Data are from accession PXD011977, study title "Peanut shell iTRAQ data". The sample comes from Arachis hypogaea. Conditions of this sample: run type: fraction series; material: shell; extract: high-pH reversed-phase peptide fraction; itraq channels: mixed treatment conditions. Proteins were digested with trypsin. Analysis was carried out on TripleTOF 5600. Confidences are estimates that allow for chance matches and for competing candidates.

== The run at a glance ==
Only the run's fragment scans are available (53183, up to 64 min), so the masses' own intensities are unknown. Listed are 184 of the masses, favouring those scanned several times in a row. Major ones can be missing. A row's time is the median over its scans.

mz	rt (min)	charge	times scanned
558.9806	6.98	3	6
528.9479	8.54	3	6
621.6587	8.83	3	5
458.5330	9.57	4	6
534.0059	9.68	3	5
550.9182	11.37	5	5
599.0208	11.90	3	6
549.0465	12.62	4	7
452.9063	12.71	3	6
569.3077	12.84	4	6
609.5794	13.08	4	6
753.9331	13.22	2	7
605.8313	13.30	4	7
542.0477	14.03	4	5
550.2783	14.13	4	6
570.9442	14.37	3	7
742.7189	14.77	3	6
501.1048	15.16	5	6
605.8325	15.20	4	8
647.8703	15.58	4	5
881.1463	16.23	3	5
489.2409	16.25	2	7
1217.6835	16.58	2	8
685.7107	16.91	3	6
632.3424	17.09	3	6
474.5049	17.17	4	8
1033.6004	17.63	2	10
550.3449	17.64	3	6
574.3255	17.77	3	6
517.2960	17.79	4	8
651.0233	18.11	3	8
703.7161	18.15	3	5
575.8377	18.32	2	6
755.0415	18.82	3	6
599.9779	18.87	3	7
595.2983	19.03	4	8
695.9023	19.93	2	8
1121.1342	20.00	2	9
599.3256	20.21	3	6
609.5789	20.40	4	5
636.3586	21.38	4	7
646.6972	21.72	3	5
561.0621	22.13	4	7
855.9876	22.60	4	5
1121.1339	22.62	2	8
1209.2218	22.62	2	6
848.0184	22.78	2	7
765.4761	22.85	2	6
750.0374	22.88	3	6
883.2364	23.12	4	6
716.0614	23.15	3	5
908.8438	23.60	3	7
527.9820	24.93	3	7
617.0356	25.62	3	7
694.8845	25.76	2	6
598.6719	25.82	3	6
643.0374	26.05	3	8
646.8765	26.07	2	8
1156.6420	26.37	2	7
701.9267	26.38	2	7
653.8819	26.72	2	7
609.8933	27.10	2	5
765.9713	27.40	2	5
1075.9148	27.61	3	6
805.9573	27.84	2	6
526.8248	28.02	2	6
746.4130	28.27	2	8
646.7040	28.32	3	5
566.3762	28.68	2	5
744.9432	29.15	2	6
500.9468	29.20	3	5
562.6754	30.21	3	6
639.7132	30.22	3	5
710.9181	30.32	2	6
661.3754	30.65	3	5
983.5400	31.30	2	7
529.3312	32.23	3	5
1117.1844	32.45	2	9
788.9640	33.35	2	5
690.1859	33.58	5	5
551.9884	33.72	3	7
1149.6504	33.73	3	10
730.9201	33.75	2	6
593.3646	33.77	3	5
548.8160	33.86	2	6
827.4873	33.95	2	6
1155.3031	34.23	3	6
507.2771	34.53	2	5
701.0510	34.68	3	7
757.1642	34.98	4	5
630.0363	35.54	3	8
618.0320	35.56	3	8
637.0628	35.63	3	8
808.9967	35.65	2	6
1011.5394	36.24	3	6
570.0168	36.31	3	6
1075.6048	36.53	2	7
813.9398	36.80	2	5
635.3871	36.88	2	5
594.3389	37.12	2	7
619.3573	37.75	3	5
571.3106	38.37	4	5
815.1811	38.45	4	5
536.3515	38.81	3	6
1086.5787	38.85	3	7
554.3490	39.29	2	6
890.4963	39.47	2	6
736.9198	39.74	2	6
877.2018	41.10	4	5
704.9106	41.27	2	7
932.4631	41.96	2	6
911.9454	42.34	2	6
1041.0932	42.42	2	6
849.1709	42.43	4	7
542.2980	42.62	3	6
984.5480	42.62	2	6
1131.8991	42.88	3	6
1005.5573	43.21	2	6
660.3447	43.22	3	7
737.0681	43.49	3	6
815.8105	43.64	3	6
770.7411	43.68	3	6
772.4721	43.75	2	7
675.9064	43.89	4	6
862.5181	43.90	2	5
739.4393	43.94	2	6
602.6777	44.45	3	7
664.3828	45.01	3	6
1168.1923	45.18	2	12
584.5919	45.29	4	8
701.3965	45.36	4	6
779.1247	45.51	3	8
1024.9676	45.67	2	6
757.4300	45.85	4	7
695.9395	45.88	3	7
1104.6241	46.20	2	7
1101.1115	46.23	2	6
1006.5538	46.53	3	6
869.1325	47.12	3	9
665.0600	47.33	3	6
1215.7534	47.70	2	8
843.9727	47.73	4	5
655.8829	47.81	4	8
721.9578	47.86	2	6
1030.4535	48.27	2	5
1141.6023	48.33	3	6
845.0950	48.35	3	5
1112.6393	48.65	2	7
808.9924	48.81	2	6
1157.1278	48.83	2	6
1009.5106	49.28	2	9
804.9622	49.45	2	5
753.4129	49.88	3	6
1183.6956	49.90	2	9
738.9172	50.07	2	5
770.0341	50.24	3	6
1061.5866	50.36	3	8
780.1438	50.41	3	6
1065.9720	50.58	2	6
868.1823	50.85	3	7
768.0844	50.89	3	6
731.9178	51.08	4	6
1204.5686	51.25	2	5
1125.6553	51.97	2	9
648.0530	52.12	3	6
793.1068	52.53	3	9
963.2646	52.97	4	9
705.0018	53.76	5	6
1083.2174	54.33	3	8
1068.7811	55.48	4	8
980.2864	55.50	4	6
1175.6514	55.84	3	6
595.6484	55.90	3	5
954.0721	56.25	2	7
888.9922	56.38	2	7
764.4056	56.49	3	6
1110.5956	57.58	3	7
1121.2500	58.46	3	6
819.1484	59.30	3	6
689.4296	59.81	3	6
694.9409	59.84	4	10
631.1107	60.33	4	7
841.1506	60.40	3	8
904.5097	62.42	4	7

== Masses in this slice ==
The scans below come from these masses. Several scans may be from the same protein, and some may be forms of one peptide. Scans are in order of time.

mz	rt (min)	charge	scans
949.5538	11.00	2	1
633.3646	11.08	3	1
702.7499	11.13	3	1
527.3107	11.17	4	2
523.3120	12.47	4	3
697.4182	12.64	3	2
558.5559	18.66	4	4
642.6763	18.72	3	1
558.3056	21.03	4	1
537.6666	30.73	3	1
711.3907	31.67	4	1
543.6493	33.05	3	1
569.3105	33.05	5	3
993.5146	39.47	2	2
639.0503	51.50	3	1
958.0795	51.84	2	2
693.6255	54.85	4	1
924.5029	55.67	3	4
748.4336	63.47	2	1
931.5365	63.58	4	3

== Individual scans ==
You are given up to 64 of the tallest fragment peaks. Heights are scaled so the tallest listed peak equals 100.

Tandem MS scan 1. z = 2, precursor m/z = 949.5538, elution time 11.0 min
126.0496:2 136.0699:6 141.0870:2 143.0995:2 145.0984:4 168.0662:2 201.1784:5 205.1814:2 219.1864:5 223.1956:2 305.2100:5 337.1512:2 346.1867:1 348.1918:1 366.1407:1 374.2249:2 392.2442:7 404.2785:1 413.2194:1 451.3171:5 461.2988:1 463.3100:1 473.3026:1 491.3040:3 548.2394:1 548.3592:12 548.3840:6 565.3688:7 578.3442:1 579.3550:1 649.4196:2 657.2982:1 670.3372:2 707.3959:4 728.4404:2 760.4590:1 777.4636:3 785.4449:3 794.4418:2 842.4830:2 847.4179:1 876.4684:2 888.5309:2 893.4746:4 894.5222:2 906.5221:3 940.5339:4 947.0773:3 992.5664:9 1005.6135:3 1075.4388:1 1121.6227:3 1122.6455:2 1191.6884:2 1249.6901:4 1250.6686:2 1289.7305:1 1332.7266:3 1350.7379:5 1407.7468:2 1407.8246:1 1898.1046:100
Match: [iTRAQ8plex]-SVSESVVEQTPK[iTRAQ8plex], 0.99
From: Uncharacterized protein (Ahy_B03g062802, A0A444ZVR5)
Labelled peaks: cleaved tag 305.2100, b1 392.2442, y1 451.3171, a2 463.3100, b2-H2O 473.3026, b2 491.3040, b3 578.3442, y3 649.4196, b4 707.3959, y4-NH3 760.4590, y4 777.4636, b6 893.4746, y5 906.5221, precursor-H2O++ 940.5339, b7 992.5664, y8 1191.6884, y10 1407.7468

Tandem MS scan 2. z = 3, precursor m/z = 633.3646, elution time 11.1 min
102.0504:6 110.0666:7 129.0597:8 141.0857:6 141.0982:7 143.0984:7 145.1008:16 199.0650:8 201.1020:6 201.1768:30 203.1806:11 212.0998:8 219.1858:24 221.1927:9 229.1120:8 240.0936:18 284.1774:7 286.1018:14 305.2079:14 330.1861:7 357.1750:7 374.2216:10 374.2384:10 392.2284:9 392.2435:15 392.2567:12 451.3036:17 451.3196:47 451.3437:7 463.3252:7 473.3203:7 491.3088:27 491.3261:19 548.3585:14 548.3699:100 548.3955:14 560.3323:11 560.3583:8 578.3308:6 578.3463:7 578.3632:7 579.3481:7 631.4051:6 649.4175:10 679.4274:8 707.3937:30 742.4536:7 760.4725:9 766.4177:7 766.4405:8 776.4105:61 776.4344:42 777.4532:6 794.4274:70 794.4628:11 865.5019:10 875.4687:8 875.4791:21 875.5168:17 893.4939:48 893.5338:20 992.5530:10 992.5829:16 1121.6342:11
The same neutral mass as scan 1, at another charge and at about the same time. Shared peaks include that scan's b1, b2, b3, b4, b6, b7, y1 and y3.
Match: [iTRAQ8plex]-SVSESVVEQTPK[iTRAQ8plex], 0.99
From: Uncharacterized protein (Ahy_B03g062802, A0A444ZVR5)
Labelled peaks: VEQ internal 357.1750, b1 392.2435, y1 451.3196, a2 463.3252, b2 491.3088, y2 548.3699, b3-H2O 560.3323, b3 578.3463, y3-H2O 631.4051, y3 649.4175, b4 707.3937, b5-H2O 776.4105, b5 794.4274, b6-H2O 875.4791, b6 893.4939, b7 992.5530

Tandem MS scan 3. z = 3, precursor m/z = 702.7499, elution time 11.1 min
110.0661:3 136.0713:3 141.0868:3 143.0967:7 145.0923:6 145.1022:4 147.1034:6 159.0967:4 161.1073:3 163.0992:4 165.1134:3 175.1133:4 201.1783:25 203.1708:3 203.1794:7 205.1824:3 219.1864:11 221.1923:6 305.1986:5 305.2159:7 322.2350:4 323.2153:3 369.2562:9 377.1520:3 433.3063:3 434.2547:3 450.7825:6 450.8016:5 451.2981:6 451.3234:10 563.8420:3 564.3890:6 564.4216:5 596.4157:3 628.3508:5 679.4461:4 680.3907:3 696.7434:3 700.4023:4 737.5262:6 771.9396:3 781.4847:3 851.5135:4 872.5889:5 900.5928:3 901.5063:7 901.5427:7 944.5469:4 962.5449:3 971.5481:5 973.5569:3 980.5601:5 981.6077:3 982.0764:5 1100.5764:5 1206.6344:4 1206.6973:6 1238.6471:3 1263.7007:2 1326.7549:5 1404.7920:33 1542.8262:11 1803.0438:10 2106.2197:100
Match: [iTRAQ8plex]-K[iTRAQ8plex]YPEEATDLK[iTRAQ8plex], 0.99
From: a variant or close relative of transketolase (Ahy_B09g099515, A0A444XUY6)
Labelled peaks: cleaved tag 305.2159, b1++ 369.2562, y1-H2O 433.3063, y1 451.3234, b4++ 563.8420, b5++ 628.3508, precursor-H2O+++ 696.7434, b1 737.5262, y5 851.5135, a2 872.5889, b2 900.5928, y6-H2O 962.5449, y6 980.5601, y8 1206.6344, b6 1326.7549, b8 1542.8262, precursor 2106.2197

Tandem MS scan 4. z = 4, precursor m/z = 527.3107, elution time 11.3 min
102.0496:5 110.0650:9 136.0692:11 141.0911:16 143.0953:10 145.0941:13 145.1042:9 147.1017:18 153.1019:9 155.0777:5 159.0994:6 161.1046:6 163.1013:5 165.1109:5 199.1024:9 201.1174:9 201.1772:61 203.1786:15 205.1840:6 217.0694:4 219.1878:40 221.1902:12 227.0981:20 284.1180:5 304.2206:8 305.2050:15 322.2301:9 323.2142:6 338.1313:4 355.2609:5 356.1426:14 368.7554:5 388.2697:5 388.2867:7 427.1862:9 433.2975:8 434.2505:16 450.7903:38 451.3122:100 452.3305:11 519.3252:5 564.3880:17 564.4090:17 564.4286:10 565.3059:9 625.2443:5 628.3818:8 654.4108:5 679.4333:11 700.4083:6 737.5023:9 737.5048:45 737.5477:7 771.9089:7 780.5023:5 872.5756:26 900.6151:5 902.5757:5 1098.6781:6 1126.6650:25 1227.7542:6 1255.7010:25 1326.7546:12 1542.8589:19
Match: [iTRAQ8plex]-K[iTRAQ8plex]YPEEATDLK[iTRAQ8plex], 0.99
From: a variant or close relative of transketolase (Ahy_B09g099515, A0A444XUY6)
Labelled peaks: PEE-H2O internal 338.1313, PEE internal 356.1426, b2++ 450.7903, y1 451.3122, y2 564.4090, y3 679.4333, b1 737.5048, b8++ 771.9089, a2 872.5756, b4 1126.6650, b5 1255.7010, b6 1326.7546

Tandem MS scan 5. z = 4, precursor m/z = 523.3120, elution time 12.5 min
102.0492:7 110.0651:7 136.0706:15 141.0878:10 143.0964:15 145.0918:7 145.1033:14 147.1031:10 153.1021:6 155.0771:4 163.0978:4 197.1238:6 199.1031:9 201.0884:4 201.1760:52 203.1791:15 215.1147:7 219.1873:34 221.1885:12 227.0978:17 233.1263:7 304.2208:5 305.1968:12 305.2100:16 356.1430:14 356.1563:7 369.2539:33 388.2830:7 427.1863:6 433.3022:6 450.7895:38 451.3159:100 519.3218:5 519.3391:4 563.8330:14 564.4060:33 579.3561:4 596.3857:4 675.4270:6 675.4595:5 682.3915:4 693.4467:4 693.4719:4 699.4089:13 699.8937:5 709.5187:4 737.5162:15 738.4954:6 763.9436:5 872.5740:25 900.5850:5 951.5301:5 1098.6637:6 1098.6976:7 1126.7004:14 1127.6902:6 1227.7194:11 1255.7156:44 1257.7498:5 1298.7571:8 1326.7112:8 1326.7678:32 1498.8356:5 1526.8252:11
Match: [iTRAQ8plex]-K[iTRAQ8plex]YPEEAAELK[iTRAQ8plex], 0.99
From: transketolase (Ahy_B09g099515, A0A444XUY6)
Labelled peaks: EA internal 201.0884, PEE internal 356.1430, b1++ 369.2539, PEEA internal 427.1863, b2++ 450.7895, y1 451.3159, b4++ 563.8330, y2 564.4060, y3-H2O 675.4270, y3 693.4467, b7++ 699.4089, a1 709.5187, b1 737.5162, a2 872.5740, b2 900.5850, a5 1227.7194, b5 1255.7156, a6 1298.7571, b6 1326.7678, a8 1498.8356, b8 1526.8252

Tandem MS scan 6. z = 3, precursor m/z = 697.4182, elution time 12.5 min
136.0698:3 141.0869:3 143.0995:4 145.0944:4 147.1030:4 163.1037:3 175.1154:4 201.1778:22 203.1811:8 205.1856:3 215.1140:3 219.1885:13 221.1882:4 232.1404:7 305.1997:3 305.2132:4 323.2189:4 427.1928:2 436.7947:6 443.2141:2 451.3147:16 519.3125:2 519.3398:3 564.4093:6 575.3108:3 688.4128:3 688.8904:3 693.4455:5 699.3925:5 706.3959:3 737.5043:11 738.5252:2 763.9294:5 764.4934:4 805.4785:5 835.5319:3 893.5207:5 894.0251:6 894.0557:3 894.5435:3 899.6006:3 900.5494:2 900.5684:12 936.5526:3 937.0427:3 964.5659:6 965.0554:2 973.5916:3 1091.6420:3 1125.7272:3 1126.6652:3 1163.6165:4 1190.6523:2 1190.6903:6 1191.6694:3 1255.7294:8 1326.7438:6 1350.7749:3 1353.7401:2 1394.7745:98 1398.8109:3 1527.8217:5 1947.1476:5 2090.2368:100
Same neutral mass as scan 5, in a different charge state and at about the same time. The peaks in common include scan 5's b1, b2, b5, b6, b7++, y1, y2 and y3.
Match: [iTRAQ8plex]-K[iTRAQ8plex]YPEEAAELK[iTRAQ8plex], 0.99
From: transketolase (Ahy_B09g099515, A0A444XUY6)
Labelled peaks: cleaved tag 305.2132, y1 451.3147, y2 564.4093, y3 693.4455, b7++ 699.3925, b1 737.5043, b8++ 763.9294, y4 764.4934, y5 835.5319, b2 900.5684, y6 964.5659, b4 1126.6652, y8 1190.6523, b5 1255.7294, b6 1326.7438, y9 1353.7401, precursor 2090.2368

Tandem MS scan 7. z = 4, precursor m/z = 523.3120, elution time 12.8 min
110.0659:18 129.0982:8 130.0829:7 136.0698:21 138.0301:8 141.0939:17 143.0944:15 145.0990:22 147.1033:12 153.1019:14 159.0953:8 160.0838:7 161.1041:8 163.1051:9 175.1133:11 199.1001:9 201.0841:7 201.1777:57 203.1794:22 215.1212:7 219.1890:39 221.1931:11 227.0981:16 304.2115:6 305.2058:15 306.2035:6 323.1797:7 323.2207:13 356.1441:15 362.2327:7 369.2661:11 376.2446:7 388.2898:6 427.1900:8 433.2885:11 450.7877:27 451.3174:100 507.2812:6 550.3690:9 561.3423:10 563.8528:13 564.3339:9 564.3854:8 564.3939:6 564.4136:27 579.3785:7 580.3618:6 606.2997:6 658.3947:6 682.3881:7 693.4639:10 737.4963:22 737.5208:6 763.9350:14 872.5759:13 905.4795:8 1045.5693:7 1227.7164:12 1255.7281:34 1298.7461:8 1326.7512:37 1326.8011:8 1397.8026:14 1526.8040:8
Same precursor as scan 5 and at about the same time. The peaks in common include scan 5's b1, b2++, b5, b6, b8, y1 and y2.
Match: [iTRAQ8plex]-K[iTRAQ8plex]YPEEAAELK[iTRAQ8plex], 0.99
From: transketolase (Ahy_B09g099515, A0A444XUY6)
Labelled peaks: PEE internal 356.1441, b1++ 369.2661, b2++ 450.7877, y1 451.3174, y2 564.3939, b1 737.5208, a2 872.5759, a5 1227.7164, b5 1255.7281, b6 1326.7512, b7 1397.8026, b8 1526.8040

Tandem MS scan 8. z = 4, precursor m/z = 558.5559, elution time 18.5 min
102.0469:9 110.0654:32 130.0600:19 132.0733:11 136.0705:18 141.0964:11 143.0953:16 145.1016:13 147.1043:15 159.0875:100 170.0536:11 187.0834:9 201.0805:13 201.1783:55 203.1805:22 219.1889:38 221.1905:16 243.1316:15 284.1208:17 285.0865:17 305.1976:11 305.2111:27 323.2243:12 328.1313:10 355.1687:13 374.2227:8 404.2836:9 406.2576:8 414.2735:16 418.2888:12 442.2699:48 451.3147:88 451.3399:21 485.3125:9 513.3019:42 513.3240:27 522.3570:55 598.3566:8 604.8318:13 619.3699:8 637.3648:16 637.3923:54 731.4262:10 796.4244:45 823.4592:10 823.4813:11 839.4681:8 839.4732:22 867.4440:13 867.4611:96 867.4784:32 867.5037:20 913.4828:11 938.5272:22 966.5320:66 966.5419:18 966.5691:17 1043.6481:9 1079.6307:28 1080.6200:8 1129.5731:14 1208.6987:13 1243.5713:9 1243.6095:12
Match: [iTRAQ8plex]-HAPEGAVLEAEWN[Deamidated]AK[iTRAQ8plex], 0.99
From: transketolase (Ahy_B09g099515, A0A444XUY6)
Labelled peaks: cleaved tag 305.2111, a1 414.2735, b1 442.2699, y1 451.3147, a2 485.3125, b2 513.3019, y2 522.3570, b9++ 604.8318, y3-H2O 619.3699, b5 796.4244, y4 823.4592, a6 839.4681, b6 867.4611, b7 966.5320, b8 1079.6307

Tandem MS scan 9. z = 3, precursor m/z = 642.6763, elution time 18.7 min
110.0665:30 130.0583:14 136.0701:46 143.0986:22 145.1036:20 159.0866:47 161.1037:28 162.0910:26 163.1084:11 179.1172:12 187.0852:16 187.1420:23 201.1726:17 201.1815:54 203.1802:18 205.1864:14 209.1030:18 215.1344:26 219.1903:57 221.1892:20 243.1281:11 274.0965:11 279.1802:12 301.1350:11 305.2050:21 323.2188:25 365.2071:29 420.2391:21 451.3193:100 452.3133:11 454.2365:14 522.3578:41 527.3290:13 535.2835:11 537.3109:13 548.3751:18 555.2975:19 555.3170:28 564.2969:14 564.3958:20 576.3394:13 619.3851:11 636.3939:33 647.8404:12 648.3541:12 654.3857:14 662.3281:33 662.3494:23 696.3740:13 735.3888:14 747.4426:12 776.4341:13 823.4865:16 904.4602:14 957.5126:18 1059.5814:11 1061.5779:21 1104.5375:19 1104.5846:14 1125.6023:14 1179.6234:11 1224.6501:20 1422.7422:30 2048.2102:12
Match: HAPEGAVLEAEWNAK[iTRAQ8plex], 0.98
From: transketolase (Ahy_B09g099515, A0A444XUY6)
Labelled peaks: b2 209.1030, y1 451.3193, y2 522.3578, b7 662.3281, b9 904.4602, b11 1104.5375

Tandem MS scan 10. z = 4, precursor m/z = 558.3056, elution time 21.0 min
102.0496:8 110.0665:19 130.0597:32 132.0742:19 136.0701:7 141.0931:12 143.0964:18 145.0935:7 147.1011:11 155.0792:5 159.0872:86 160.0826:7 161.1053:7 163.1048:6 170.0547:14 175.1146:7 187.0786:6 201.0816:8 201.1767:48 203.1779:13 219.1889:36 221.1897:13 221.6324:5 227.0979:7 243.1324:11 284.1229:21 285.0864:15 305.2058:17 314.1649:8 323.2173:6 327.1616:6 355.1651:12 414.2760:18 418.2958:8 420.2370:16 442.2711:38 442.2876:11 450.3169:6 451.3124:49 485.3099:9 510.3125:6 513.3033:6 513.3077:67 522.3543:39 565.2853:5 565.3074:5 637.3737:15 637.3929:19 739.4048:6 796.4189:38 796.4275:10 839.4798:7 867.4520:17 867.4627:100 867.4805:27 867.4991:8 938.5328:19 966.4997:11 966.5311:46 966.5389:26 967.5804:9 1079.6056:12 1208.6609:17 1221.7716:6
Compared with scan 9, the neutral mass is about 304.19 Da heavier. The peaks in common include scan 9's y2. Moved by the same mass: that scan's b7 to 966.5311, b9 to 1208.6609.
Match: [iTRAQ8plex]-HAPEGAVLEAEWNAK[iTRAQ8plex], 0.99
From: transketolase (Ahy_B09g099515, A0A444XUY6)
Labelled peaks: PEG internal 284.1229, a1 414.2760, b1 442.2711, a2 485.3099, b2 513.3077, y2 522.3543, b4 739.4048, b5 796.4275, b6 867.4627, a7 938.5328, b7 966.5311, b8 1079.6056, b9 1208.6609

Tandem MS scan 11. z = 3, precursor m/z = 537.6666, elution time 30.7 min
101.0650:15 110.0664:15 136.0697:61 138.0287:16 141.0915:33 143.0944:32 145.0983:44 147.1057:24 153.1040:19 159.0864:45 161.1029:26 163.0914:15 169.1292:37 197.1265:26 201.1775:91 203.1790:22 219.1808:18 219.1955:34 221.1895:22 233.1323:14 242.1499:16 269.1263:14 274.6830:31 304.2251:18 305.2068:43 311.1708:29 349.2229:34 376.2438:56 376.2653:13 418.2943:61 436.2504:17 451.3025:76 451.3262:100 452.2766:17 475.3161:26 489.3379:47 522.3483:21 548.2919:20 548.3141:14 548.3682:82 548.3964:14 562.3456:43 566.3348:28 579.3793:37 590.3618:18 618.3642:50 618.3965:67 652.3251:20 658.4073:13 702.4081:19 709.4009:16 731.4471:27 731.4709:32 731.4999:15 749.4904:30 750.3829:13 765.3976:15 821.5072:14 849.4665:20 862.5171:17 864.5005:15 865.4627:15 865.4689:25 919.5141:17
Match: [iTRAQ8plex]-ALELMGIQK[iTRAQ8plex], 0.99
From: Transcription factor MYC/MYB N-terminal domain-containing protein (Ahy_A05g025340, A0A445D8H2)
Labelled peaks: b1 376.2438, y1 451.3262, b2 489.3379, y2-NH3 562.3456, y2 579.3793, b3 618.3642, b4 731.4709, y4 749.4904, b5 862.5171, b6 919.5141

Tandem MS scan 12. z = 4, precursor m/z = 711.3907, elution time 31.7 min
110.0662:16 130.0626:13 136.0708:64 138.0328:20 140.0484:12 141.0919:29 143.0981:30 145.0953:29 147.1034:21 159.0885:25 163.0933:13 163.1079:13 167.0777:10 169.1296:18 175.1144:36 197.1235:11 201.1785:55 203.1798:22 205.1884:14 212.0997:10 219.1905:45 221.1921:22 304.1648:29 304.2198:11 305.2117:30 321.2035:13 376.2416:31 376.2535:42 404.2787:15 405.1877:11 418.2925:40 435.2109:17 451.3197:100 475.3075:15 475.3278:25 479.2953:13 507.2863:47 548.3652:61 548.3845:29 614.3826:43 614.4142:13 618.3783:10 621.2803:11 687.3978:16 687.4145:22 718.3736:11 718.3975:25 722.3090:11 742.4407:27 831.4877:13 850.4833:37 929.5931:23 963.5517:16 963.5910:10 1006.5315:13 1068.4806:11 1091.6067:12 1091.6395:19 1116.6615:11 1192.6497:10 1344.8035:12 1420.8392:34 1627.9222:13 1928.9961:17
Match: [iTRAQ8plex]-AMPNILMLRPADGN[Deamidated]ETAGAYK[iTRAQ8plex], 0.75; [iTRAQ8plex]-AMPNILMLRPADGNETAGAYK[iTRAQ8plex] as its M+1 isotope, 0.15
From: transketolase (Ahy_B09g099515, A0A444XUY6)
Labelled peaks (first sequence): cleaved tag 305.2117, b1 376.2535, y1 451.3197, a2 479.2953, b2 507.2863, y2 614.3826, b4 718.3975, y4 742.4407, b5 831.4877, y16++ 1006.5315, b9 1344.8035, b12 1627.9222, b15 1928.9961

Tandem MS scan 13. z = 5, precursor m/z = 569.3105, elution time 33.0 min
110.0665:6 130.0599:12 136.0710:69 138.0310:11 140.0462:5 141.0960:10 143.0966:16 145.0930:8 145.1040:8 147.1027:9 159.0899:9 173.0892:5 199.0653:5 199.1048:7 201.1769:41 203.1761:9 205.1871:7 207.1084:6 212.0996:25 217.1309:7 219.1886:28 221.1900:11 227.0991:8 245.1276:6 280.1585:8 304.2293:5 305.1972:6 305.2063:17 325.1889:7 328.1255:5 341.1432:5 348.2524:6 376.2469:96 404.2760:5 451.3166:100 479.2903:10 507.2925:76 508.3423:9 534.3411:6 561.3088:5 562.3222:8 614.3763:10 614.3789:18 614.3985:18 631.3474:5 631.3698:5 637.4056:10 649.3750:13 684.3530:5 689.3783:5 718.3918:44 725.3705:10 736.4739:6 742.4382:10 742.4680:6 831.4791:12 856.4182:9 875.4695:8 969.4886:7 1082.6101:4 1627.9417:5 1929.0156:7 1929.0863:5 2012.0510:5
Match: [iTRAQ8plex]-AMPNILMLRPADGN[Deamidated]ETAGAYK[iTRAQ8plex], 0.50; [iTRAQ8plex]-AMPNILMLRPADGNETAGAYK[iTRAQ8plex] as its M+1 isotope, 0.30
From: transketolase (Ahy_B09g099515, A0A444XUY6), if the peptide is right
Labelled peaks (first sequence): PNI internal 325.1889, a1 348.2524, b1 376.2469, y1 451.3166, a2 479.2903, b2 507.2925, y2 614.3789, b4 718.3918, y4 742.4382, b5 831.4791, y14-H2O++ 875.4695, b15 1929.0156, y16 2012.0510

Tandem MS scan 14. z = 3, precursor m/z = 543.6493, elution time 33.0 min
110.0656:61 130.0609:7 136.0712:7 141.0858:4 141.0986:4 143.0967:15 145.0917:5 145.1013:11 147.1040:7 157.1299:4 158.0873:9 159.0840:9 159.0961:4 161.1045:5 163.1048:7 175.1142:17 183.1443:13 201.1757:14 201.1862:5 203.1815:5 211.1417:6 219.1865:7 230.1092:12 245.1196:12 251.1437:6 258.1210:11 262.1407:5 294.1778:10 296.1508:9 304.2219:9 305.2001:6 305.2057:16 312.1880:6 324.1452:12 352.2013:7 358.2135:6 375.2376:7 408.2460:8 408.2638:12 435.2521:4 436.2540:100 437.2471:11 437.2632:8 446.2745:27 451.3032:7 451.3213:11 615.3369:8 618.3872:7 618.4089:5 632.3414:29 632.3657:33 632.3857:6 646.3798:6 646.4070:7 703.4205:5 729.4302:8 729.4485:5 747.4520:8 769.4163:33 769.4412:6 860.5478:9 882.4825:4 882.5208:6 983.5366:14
Match: [iTRAQ8plex]-MPITLHWALSR, 0.99
From: Uncharacterized protein (Ahy_B03g062802, A0A444ZVR5)
Labelled peaks: y2-NH3 245.1196, TLH internal 352.2013, y3-NH3 358.2135, y3 375.2376, a1 408.2638, b1 436.2540, y4 446.2745, y5-NH3 615.3369, a3 618.3872, y5 632.3414, b3 646.3798, b4-H2O 729.4302, b4 747.4520, y6 769.4163, y7 882.4825, y8 983.5366

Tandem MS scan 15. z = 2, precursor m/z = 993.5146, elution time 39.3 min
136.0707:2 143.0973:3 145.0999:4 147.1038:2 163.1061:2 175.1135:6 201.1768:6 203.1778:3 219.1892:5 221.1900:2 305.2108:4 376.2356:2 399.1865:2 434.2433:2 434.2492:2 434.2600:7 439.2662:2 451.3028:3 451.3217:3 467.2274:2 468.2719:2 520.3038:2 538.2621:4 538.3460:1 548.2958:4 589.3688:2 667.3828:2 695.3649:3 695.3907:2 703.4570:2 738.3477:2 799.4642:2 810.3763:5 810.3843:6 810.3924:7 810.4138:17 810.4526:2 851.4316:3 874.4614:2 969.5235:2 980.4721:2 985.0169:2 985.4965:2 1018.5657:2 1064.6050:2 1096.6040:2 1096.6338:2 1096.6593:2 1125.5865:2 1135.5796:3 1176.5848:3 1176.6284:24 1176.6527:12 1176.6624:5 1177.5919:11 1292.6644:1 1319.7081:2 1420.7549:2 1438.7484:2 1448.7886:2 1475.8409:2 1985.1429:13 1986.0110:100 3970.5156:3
Match: [iTRAQ8plex]-ENFDPVEIAEAYER, 0.90
From: indole-3-glycerol-phosphate synthase (Ahy_A07g031739, A0A445C4X7)
Labelled peaks: b1 434.2600, y3 467.2274, a2 520.3038, y4 538.2621, b2 548.2958, a3 667.3828, b3 695.3649, y6 738.3477, b4 810.3924, y7 851.4316, y8 980.4721, b7 1135.5796, y10 1176.5848

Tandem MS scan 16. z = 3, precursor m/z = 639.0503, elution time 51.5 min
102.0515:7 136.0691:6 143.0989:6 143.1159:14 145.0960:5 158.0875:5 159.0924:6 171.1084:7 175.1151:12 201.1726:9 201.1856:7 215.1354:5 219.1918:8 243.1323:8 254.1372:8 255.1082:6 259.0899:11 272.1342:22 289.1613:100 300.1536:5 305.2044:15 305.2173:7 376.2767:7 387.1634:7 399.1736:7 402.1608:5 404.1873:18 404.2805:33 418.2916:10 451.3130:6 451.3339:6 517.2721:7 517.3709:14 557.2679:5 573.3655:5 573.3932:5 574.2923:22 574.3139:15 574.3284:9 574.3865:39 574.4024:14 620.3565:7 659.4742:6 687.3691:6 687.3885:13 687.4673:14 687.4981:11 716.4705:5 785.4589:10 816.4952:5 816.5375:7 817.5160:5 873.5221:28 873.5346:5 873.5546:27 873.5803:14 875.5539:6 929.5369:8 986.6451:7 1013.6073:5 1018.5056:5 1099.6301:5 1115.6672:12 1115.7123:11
Match: [iTRAQ8plex]-VLGIEGIELIGIN[Deamidated]NR, 0.99
From: indole-3-glycerol-phosphate synthase (Ahy_A07g031739, A0A445C4X7)
Labelled peaks: IE internal 243.1323, y2-NH3 272.1342, y2 289.1613, GIE internal 300.1536, y3-NH3 387.1634, y3 404.1873, b1 404.2805, y4 517.2721, b2 517.3709, y5-NH3 557.2679, y5 574.2923, b3 574.3865, a4 659.4742, y6 687.3691, b4 687.4673, b6 873.5346, b8 1115.6672

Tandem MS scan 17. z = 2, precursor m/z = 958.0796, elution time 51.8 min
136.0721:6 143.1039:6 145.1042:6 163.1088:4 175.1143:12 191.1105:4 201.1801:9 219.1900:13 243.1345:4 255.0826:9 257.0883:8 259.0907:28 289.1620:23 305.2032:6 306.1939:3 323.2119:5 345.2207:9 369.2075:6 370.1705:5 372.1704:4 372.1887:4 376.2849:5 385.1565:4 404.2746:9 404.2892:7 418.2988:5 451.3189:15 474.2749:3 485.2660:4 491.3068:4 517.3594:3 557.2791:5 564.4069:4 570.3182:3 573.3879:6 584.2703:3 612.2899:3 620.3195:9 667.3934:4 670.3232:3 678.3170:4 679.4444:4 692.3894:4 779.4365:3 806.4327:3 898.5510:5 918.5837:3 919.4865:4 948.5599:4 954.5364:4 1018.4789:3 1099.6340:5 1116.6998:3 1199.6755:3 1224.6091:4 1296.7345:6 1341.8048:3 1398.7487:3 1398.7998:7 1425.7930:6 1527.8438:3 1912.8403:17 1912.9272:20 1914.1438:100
Match: no confident match

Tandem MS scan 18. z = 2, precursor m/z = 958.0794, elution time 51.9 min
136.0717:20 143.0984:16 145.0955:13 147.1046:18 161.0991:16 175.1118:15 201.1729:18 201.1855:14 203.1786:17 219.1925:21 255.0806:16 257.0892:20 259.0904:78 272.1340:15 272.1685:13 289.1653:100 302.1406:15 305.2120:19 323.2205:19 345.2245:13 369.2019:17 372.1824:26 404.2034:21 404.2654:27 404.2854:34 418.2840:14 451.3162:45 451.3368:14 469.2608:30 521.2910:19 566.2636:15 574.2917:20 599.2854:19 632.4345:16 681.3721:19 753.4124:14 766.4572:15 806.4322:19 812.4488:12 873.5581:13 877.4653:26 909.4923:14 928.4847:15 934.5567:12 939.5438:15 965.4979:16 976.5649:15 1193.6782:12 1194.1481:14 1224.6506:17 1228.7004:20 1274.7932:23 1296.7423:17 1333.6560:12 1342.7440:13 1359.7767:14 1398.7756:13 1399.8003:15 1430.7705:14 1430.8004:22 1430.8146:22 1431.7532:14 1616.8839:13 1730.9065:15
Match: [iTRAQ8plex]-VLGIEGIELIGIN[Deamidated]NR, 0.35
From: indole-3-glycerol-phosphate synthase (Ahy_A07g031739, A0A445C4X7), if the peptide is right
Labelled peaks: y2-NH3 272.1340, y2 289.1653, cleaved tag 305.2120, b1 404.2854, y5 574.2917, y13 1398.7756

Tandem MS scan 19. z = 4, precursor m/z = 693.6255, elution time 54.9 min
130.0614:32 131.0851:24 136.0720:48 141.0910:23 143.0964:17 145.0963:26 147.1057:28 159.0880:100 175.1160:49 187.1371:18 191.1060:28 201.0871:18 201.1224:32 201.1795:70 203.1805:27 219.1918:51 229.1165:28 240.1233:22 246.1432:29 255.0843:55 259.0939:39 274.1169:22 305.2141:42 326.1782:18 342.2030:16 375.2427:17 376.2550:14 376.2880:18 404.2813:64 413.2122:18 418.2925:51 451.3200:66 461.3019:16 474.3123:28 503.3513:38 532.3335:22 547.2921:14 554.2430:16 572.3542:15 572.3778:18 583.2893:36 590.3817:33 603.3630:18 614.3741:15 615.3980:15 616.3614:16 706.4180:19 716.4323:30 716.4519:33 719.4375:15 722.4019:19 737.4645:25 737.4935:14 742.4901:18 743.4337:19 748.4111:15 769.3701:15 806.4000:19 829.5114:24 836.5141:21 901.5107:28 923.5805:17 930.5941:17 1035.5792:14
Match: [iTRAQ8plex]-VVSFVSWELFDEQSAEYK[iTRAQ8plex], 0.99
From: transketolase (Ahy_B09g099515, A0A444XUY6)
Labelled peaks: cleaved tag 305.2141, a1 376.2880, b1 404.2813, y1 451.3200, b2 503.3513, b3-H2O 572.3778, b3 590.3817, y2 614.3741, b4-H2O 719.4375, b4 737.4645, y3 743.4337, b5 836.5141, y5 901.5107

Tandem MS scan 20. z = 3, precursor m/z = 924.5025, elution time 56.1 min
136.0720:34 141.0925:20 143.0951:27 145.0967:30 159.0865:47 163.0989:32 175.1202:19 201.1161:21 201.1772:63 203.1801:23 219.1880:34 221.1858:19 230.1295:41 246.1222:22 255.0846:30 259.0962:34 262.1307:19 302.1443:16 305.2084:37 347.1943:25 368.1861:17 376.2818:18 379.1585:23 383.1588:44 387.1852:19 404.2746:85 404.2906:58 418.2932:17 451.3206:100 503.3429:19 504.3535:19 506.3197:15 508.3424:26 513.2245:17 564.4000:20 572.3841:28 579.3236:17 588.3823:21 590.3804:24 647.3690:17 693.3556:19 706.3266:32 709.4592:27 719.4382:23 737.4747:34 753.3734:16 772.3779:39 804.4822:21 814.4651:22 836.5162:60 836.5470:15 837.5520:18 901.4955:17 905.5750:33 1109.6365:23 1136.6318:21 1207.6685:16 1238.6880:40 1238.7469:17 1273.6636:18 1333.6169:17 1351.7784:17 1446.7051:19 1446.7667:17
The same neutral mass as scan 19, in a different charge state. Recurring here: scan 19's b1, b2, b3, b5, y1 and y5.
Match: [iTRAQ8plex]-VVSFVSWELFDEQSAEYK[iTRAQ8plex], 0.95
From: transketolase (Ahy_B09g099515, A0A444XUY6)
Labelled peaks: a1 376.2818, b1 404.2746, y1 451.3206, b2 503.3429, b3 590.3804, b4-H2O 719.4382, y4 814.4651, b5 836.5162, y5 901.4955, b7 1109.6365, b8 1238.6880, b9 1351.7784

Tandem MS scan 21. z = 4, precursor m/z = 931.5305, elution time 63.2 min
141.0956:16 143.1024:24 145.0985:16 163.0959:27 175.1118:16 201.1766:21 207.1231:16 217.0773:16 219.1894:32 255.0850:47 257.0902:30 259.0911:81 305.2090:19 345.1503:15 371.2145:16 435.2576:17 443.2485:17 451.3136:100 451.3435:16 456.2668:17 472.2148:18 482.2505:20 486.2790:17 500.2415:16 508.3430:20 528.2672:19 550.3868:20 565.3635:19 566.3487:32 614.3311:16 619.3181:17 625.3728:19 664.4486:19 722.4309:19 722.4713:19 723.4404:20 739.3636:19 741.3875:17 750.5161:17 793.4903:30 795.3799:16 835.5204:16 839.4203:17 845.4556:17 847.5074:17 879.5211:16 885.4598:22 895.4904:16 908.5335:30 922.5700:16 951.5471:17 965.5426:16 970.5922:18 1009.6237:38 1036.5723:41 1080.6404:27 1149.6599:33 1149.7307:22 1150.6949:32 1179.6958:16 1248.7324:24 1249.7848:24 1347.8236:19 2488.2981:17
Match: [iTRAQ8plex]-LFVENGALVVITDVNDELGLQVASSIGVDK[iTRAQ8plex], 0.90
From: Chorismate synthase (Ahy_B06g080762, A0A444YJ24)
Labelled peaks: y1 451.3136, b2 565.3635, y2 566.3487, y4 722.4309, b4 793.4903, y5 835.5204, y8 1080.6404, y9 1179.6958

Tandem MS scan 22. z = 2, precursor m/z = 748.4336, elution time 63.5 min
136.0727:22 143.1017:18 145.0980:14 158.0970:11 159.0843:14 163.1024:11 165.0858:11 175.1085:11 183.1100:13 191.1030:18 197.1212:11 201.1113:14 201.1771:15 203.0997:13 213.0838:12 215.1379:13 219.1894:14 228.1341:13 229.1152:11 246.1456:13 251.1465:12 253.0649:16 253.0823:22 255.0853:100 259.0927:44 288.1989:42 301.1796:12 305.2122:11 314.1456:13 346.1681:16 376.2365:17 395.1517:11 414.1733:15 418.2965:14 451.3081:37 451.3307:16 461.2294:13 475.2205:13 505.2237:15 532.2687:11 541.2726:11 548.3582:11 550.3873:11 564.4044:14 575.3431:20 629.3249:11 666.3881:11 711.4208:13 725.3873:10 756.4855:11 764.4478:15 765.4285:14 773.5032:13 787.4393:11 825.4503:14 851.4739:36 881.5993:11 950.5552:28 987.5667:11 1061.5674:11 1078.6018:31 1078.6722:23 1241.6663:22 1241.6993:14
Match: no confident match

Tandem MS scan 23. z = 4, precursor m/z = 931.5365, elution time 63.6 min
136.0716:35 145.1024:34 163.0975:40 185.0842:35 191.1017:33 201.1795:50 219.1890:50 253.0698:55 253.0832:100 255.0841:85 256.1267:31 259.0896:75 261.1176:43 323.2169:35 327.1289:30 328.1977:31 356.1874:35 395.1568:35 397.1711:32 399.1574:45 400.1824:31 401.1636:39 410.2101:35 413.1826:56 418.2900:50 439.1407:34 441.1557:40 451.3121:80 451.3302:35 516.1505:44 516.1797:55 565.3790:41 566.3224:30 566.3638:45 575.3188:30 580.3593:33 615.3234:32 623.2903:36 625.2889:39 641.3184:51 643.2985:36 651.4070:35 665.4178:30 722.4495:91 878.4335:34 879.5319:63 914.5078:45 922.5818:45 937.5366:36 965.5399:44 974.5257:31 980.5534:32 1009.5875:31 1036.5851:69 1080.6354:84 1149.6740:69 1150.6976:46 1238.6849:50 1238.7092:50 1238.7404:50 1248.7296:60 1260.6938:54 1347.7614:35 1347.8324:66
Match: [iTRAQ8plex]-LFVENGALVVITDVNDELGLQVASSIGVDK[iTRAQ8plex], 0.60
From: Chorismate synthase (Ahy_B06g080762, A0A444YJ24), if the peptide is right
Labelled peaks: b1 418.2900, y1 451.3121, b2 565.3790, y3 665.4178, y4 722.4495, y7 1009.5875, y8 1080.6354, y21++ 1238.6849

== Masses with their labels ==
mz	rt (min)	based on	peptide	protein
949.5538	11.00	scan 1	[iTRAQ8plex]-SVSESVVEQTPK[iTRAQ8plex]	Uncharacterized protein (A0A444ZVR5)
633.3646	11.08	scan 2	[iTRAQ8plex]-SVSESVVEQTPK[iTRAQ8plex]	Uncharacterized protein (A0A444ZVR5)
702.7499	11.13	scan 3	[iTRAQ8plex]-K[iTRAQ8plex]YPEEATDLK[iTRAQ8plex]	a variant or close relative of transketolase (A0A444XUY6)
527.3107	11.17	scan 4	[iTRAQ8plex]-K[iTRAQ8plex]YPEEATDLK[iTRAQ8plex]	a variant or close relative of transketolase (A0A444XUY6)
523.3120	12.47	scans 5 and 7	[iTRAQ8plex]-K[iTRAQ8plex]YPEEAAELK[iTRAQ8plex]	transketolase (A0A444XUY6)
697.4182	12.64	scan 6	[iTRAQ8plex]-K[iTRAQ8plex]YPEEAAELK[iTRAQ8plex]	transketolase (A0A444XUY6)
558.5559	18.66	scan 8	[iTRAQ8plex]-HAPEGAVLEAEWN[Deamidated]AK[iTRAQ8plex]	transketolase (A0A444XUY6)
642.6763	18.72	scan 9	HAPEGAVLEAEWNAK[iTRAQ8plex]	transketolase (A0A444XUY6)
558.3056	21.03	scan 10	[iTRAQ8plex]-HAPEGAVLEAEWNAK[iTRAQ8plex]	transketolase (A0A444XUY6)
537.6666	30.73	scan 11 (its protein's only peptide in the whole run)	[iTRAQ8plex]-ALELMGIQK[iTRAQ8plex]	Transcription factor MYC/MYB N-terminal domain-containing protein (A0A445D8H2) (rests on one peptide)
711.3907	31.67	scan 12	[iTRAQ8plex]-AMPNILMLRPADGN[Deamidated]ETAGAYK[iTRAQ8plex] (uncertain)	transketolase (A0A444XUY6)
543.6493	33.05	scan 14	[iTRAQ8plex]-MPITLHWALSR	Uncharacterized protein (A0A444ZVR5)
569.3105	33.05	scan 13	[iTRAQ8plex]-AMPNILMLRPADGN[Deamidated]ETAGAYK[iTRAQ8plex] (uncertain)	transketolase (A0A444XUY6), if the peptide is right
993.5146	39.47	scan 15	[iTRAQ8plex]-ENFDPVEIAEAYER	indole-3-glycerol-phosphate synthase (A0A445C4X7)
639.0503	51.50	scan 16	[iTRAQ8plex]-VLGIEGIELIGIN[Deamidated]NR	indole-3-glycerol-phosphate synthase (A0A445C4X7)
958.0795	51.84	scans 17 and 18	[iTRAQ8plex]-VLGIEGIELIGIN[Deamidated]NR (only a guess)	indole-3-glycerol-phosphate synthase (A0A445C4X7), if the peptide is right
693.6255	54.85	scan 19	[iTRAQ8plex]-VVSFVSWELFDEQSAEYK[iTRAQ8plex]	transketolase (A0A444XUY6)
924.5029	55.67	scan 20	[iTRAQ8plex]-VVSFVSWELFDEQSAEYK[iTRAQ8plex]	transketolase (A0A444XUY6)
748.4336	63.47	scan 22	unassigned	-
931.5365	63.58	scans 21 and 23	[iTRAQ8plex]-LFVENGALVVITDVNDELGLQVASSIGVDK[iTRAQ8plex]	Chorismate synthase (A0A444YJ24)

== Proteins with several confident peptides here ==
- Scans 1, 2 and 14: 2 peptides of Uncharacterized protein (Ahy_B03g062802, A0A444ZVR5). These scans cover residues 402-413 and 467-477 of its 1479 residues.
- Scans 3, 4, 5, 6, 7, 8, 9, 10, 12, 19 and 20: 5 peptides of transketolase (Ahy_B09g099515, A0A444XUY6) or of its close relatives. Scan 13 may belong here too.
- Scans 15 and 16: 2 peptides of indole-3-glycerol-phosphate synthase (Ahy_A07g031739, A0A445C4X7). These scans cover residues 188-201 and 297-311 of its 392 residues. Scan 18 may belong here too.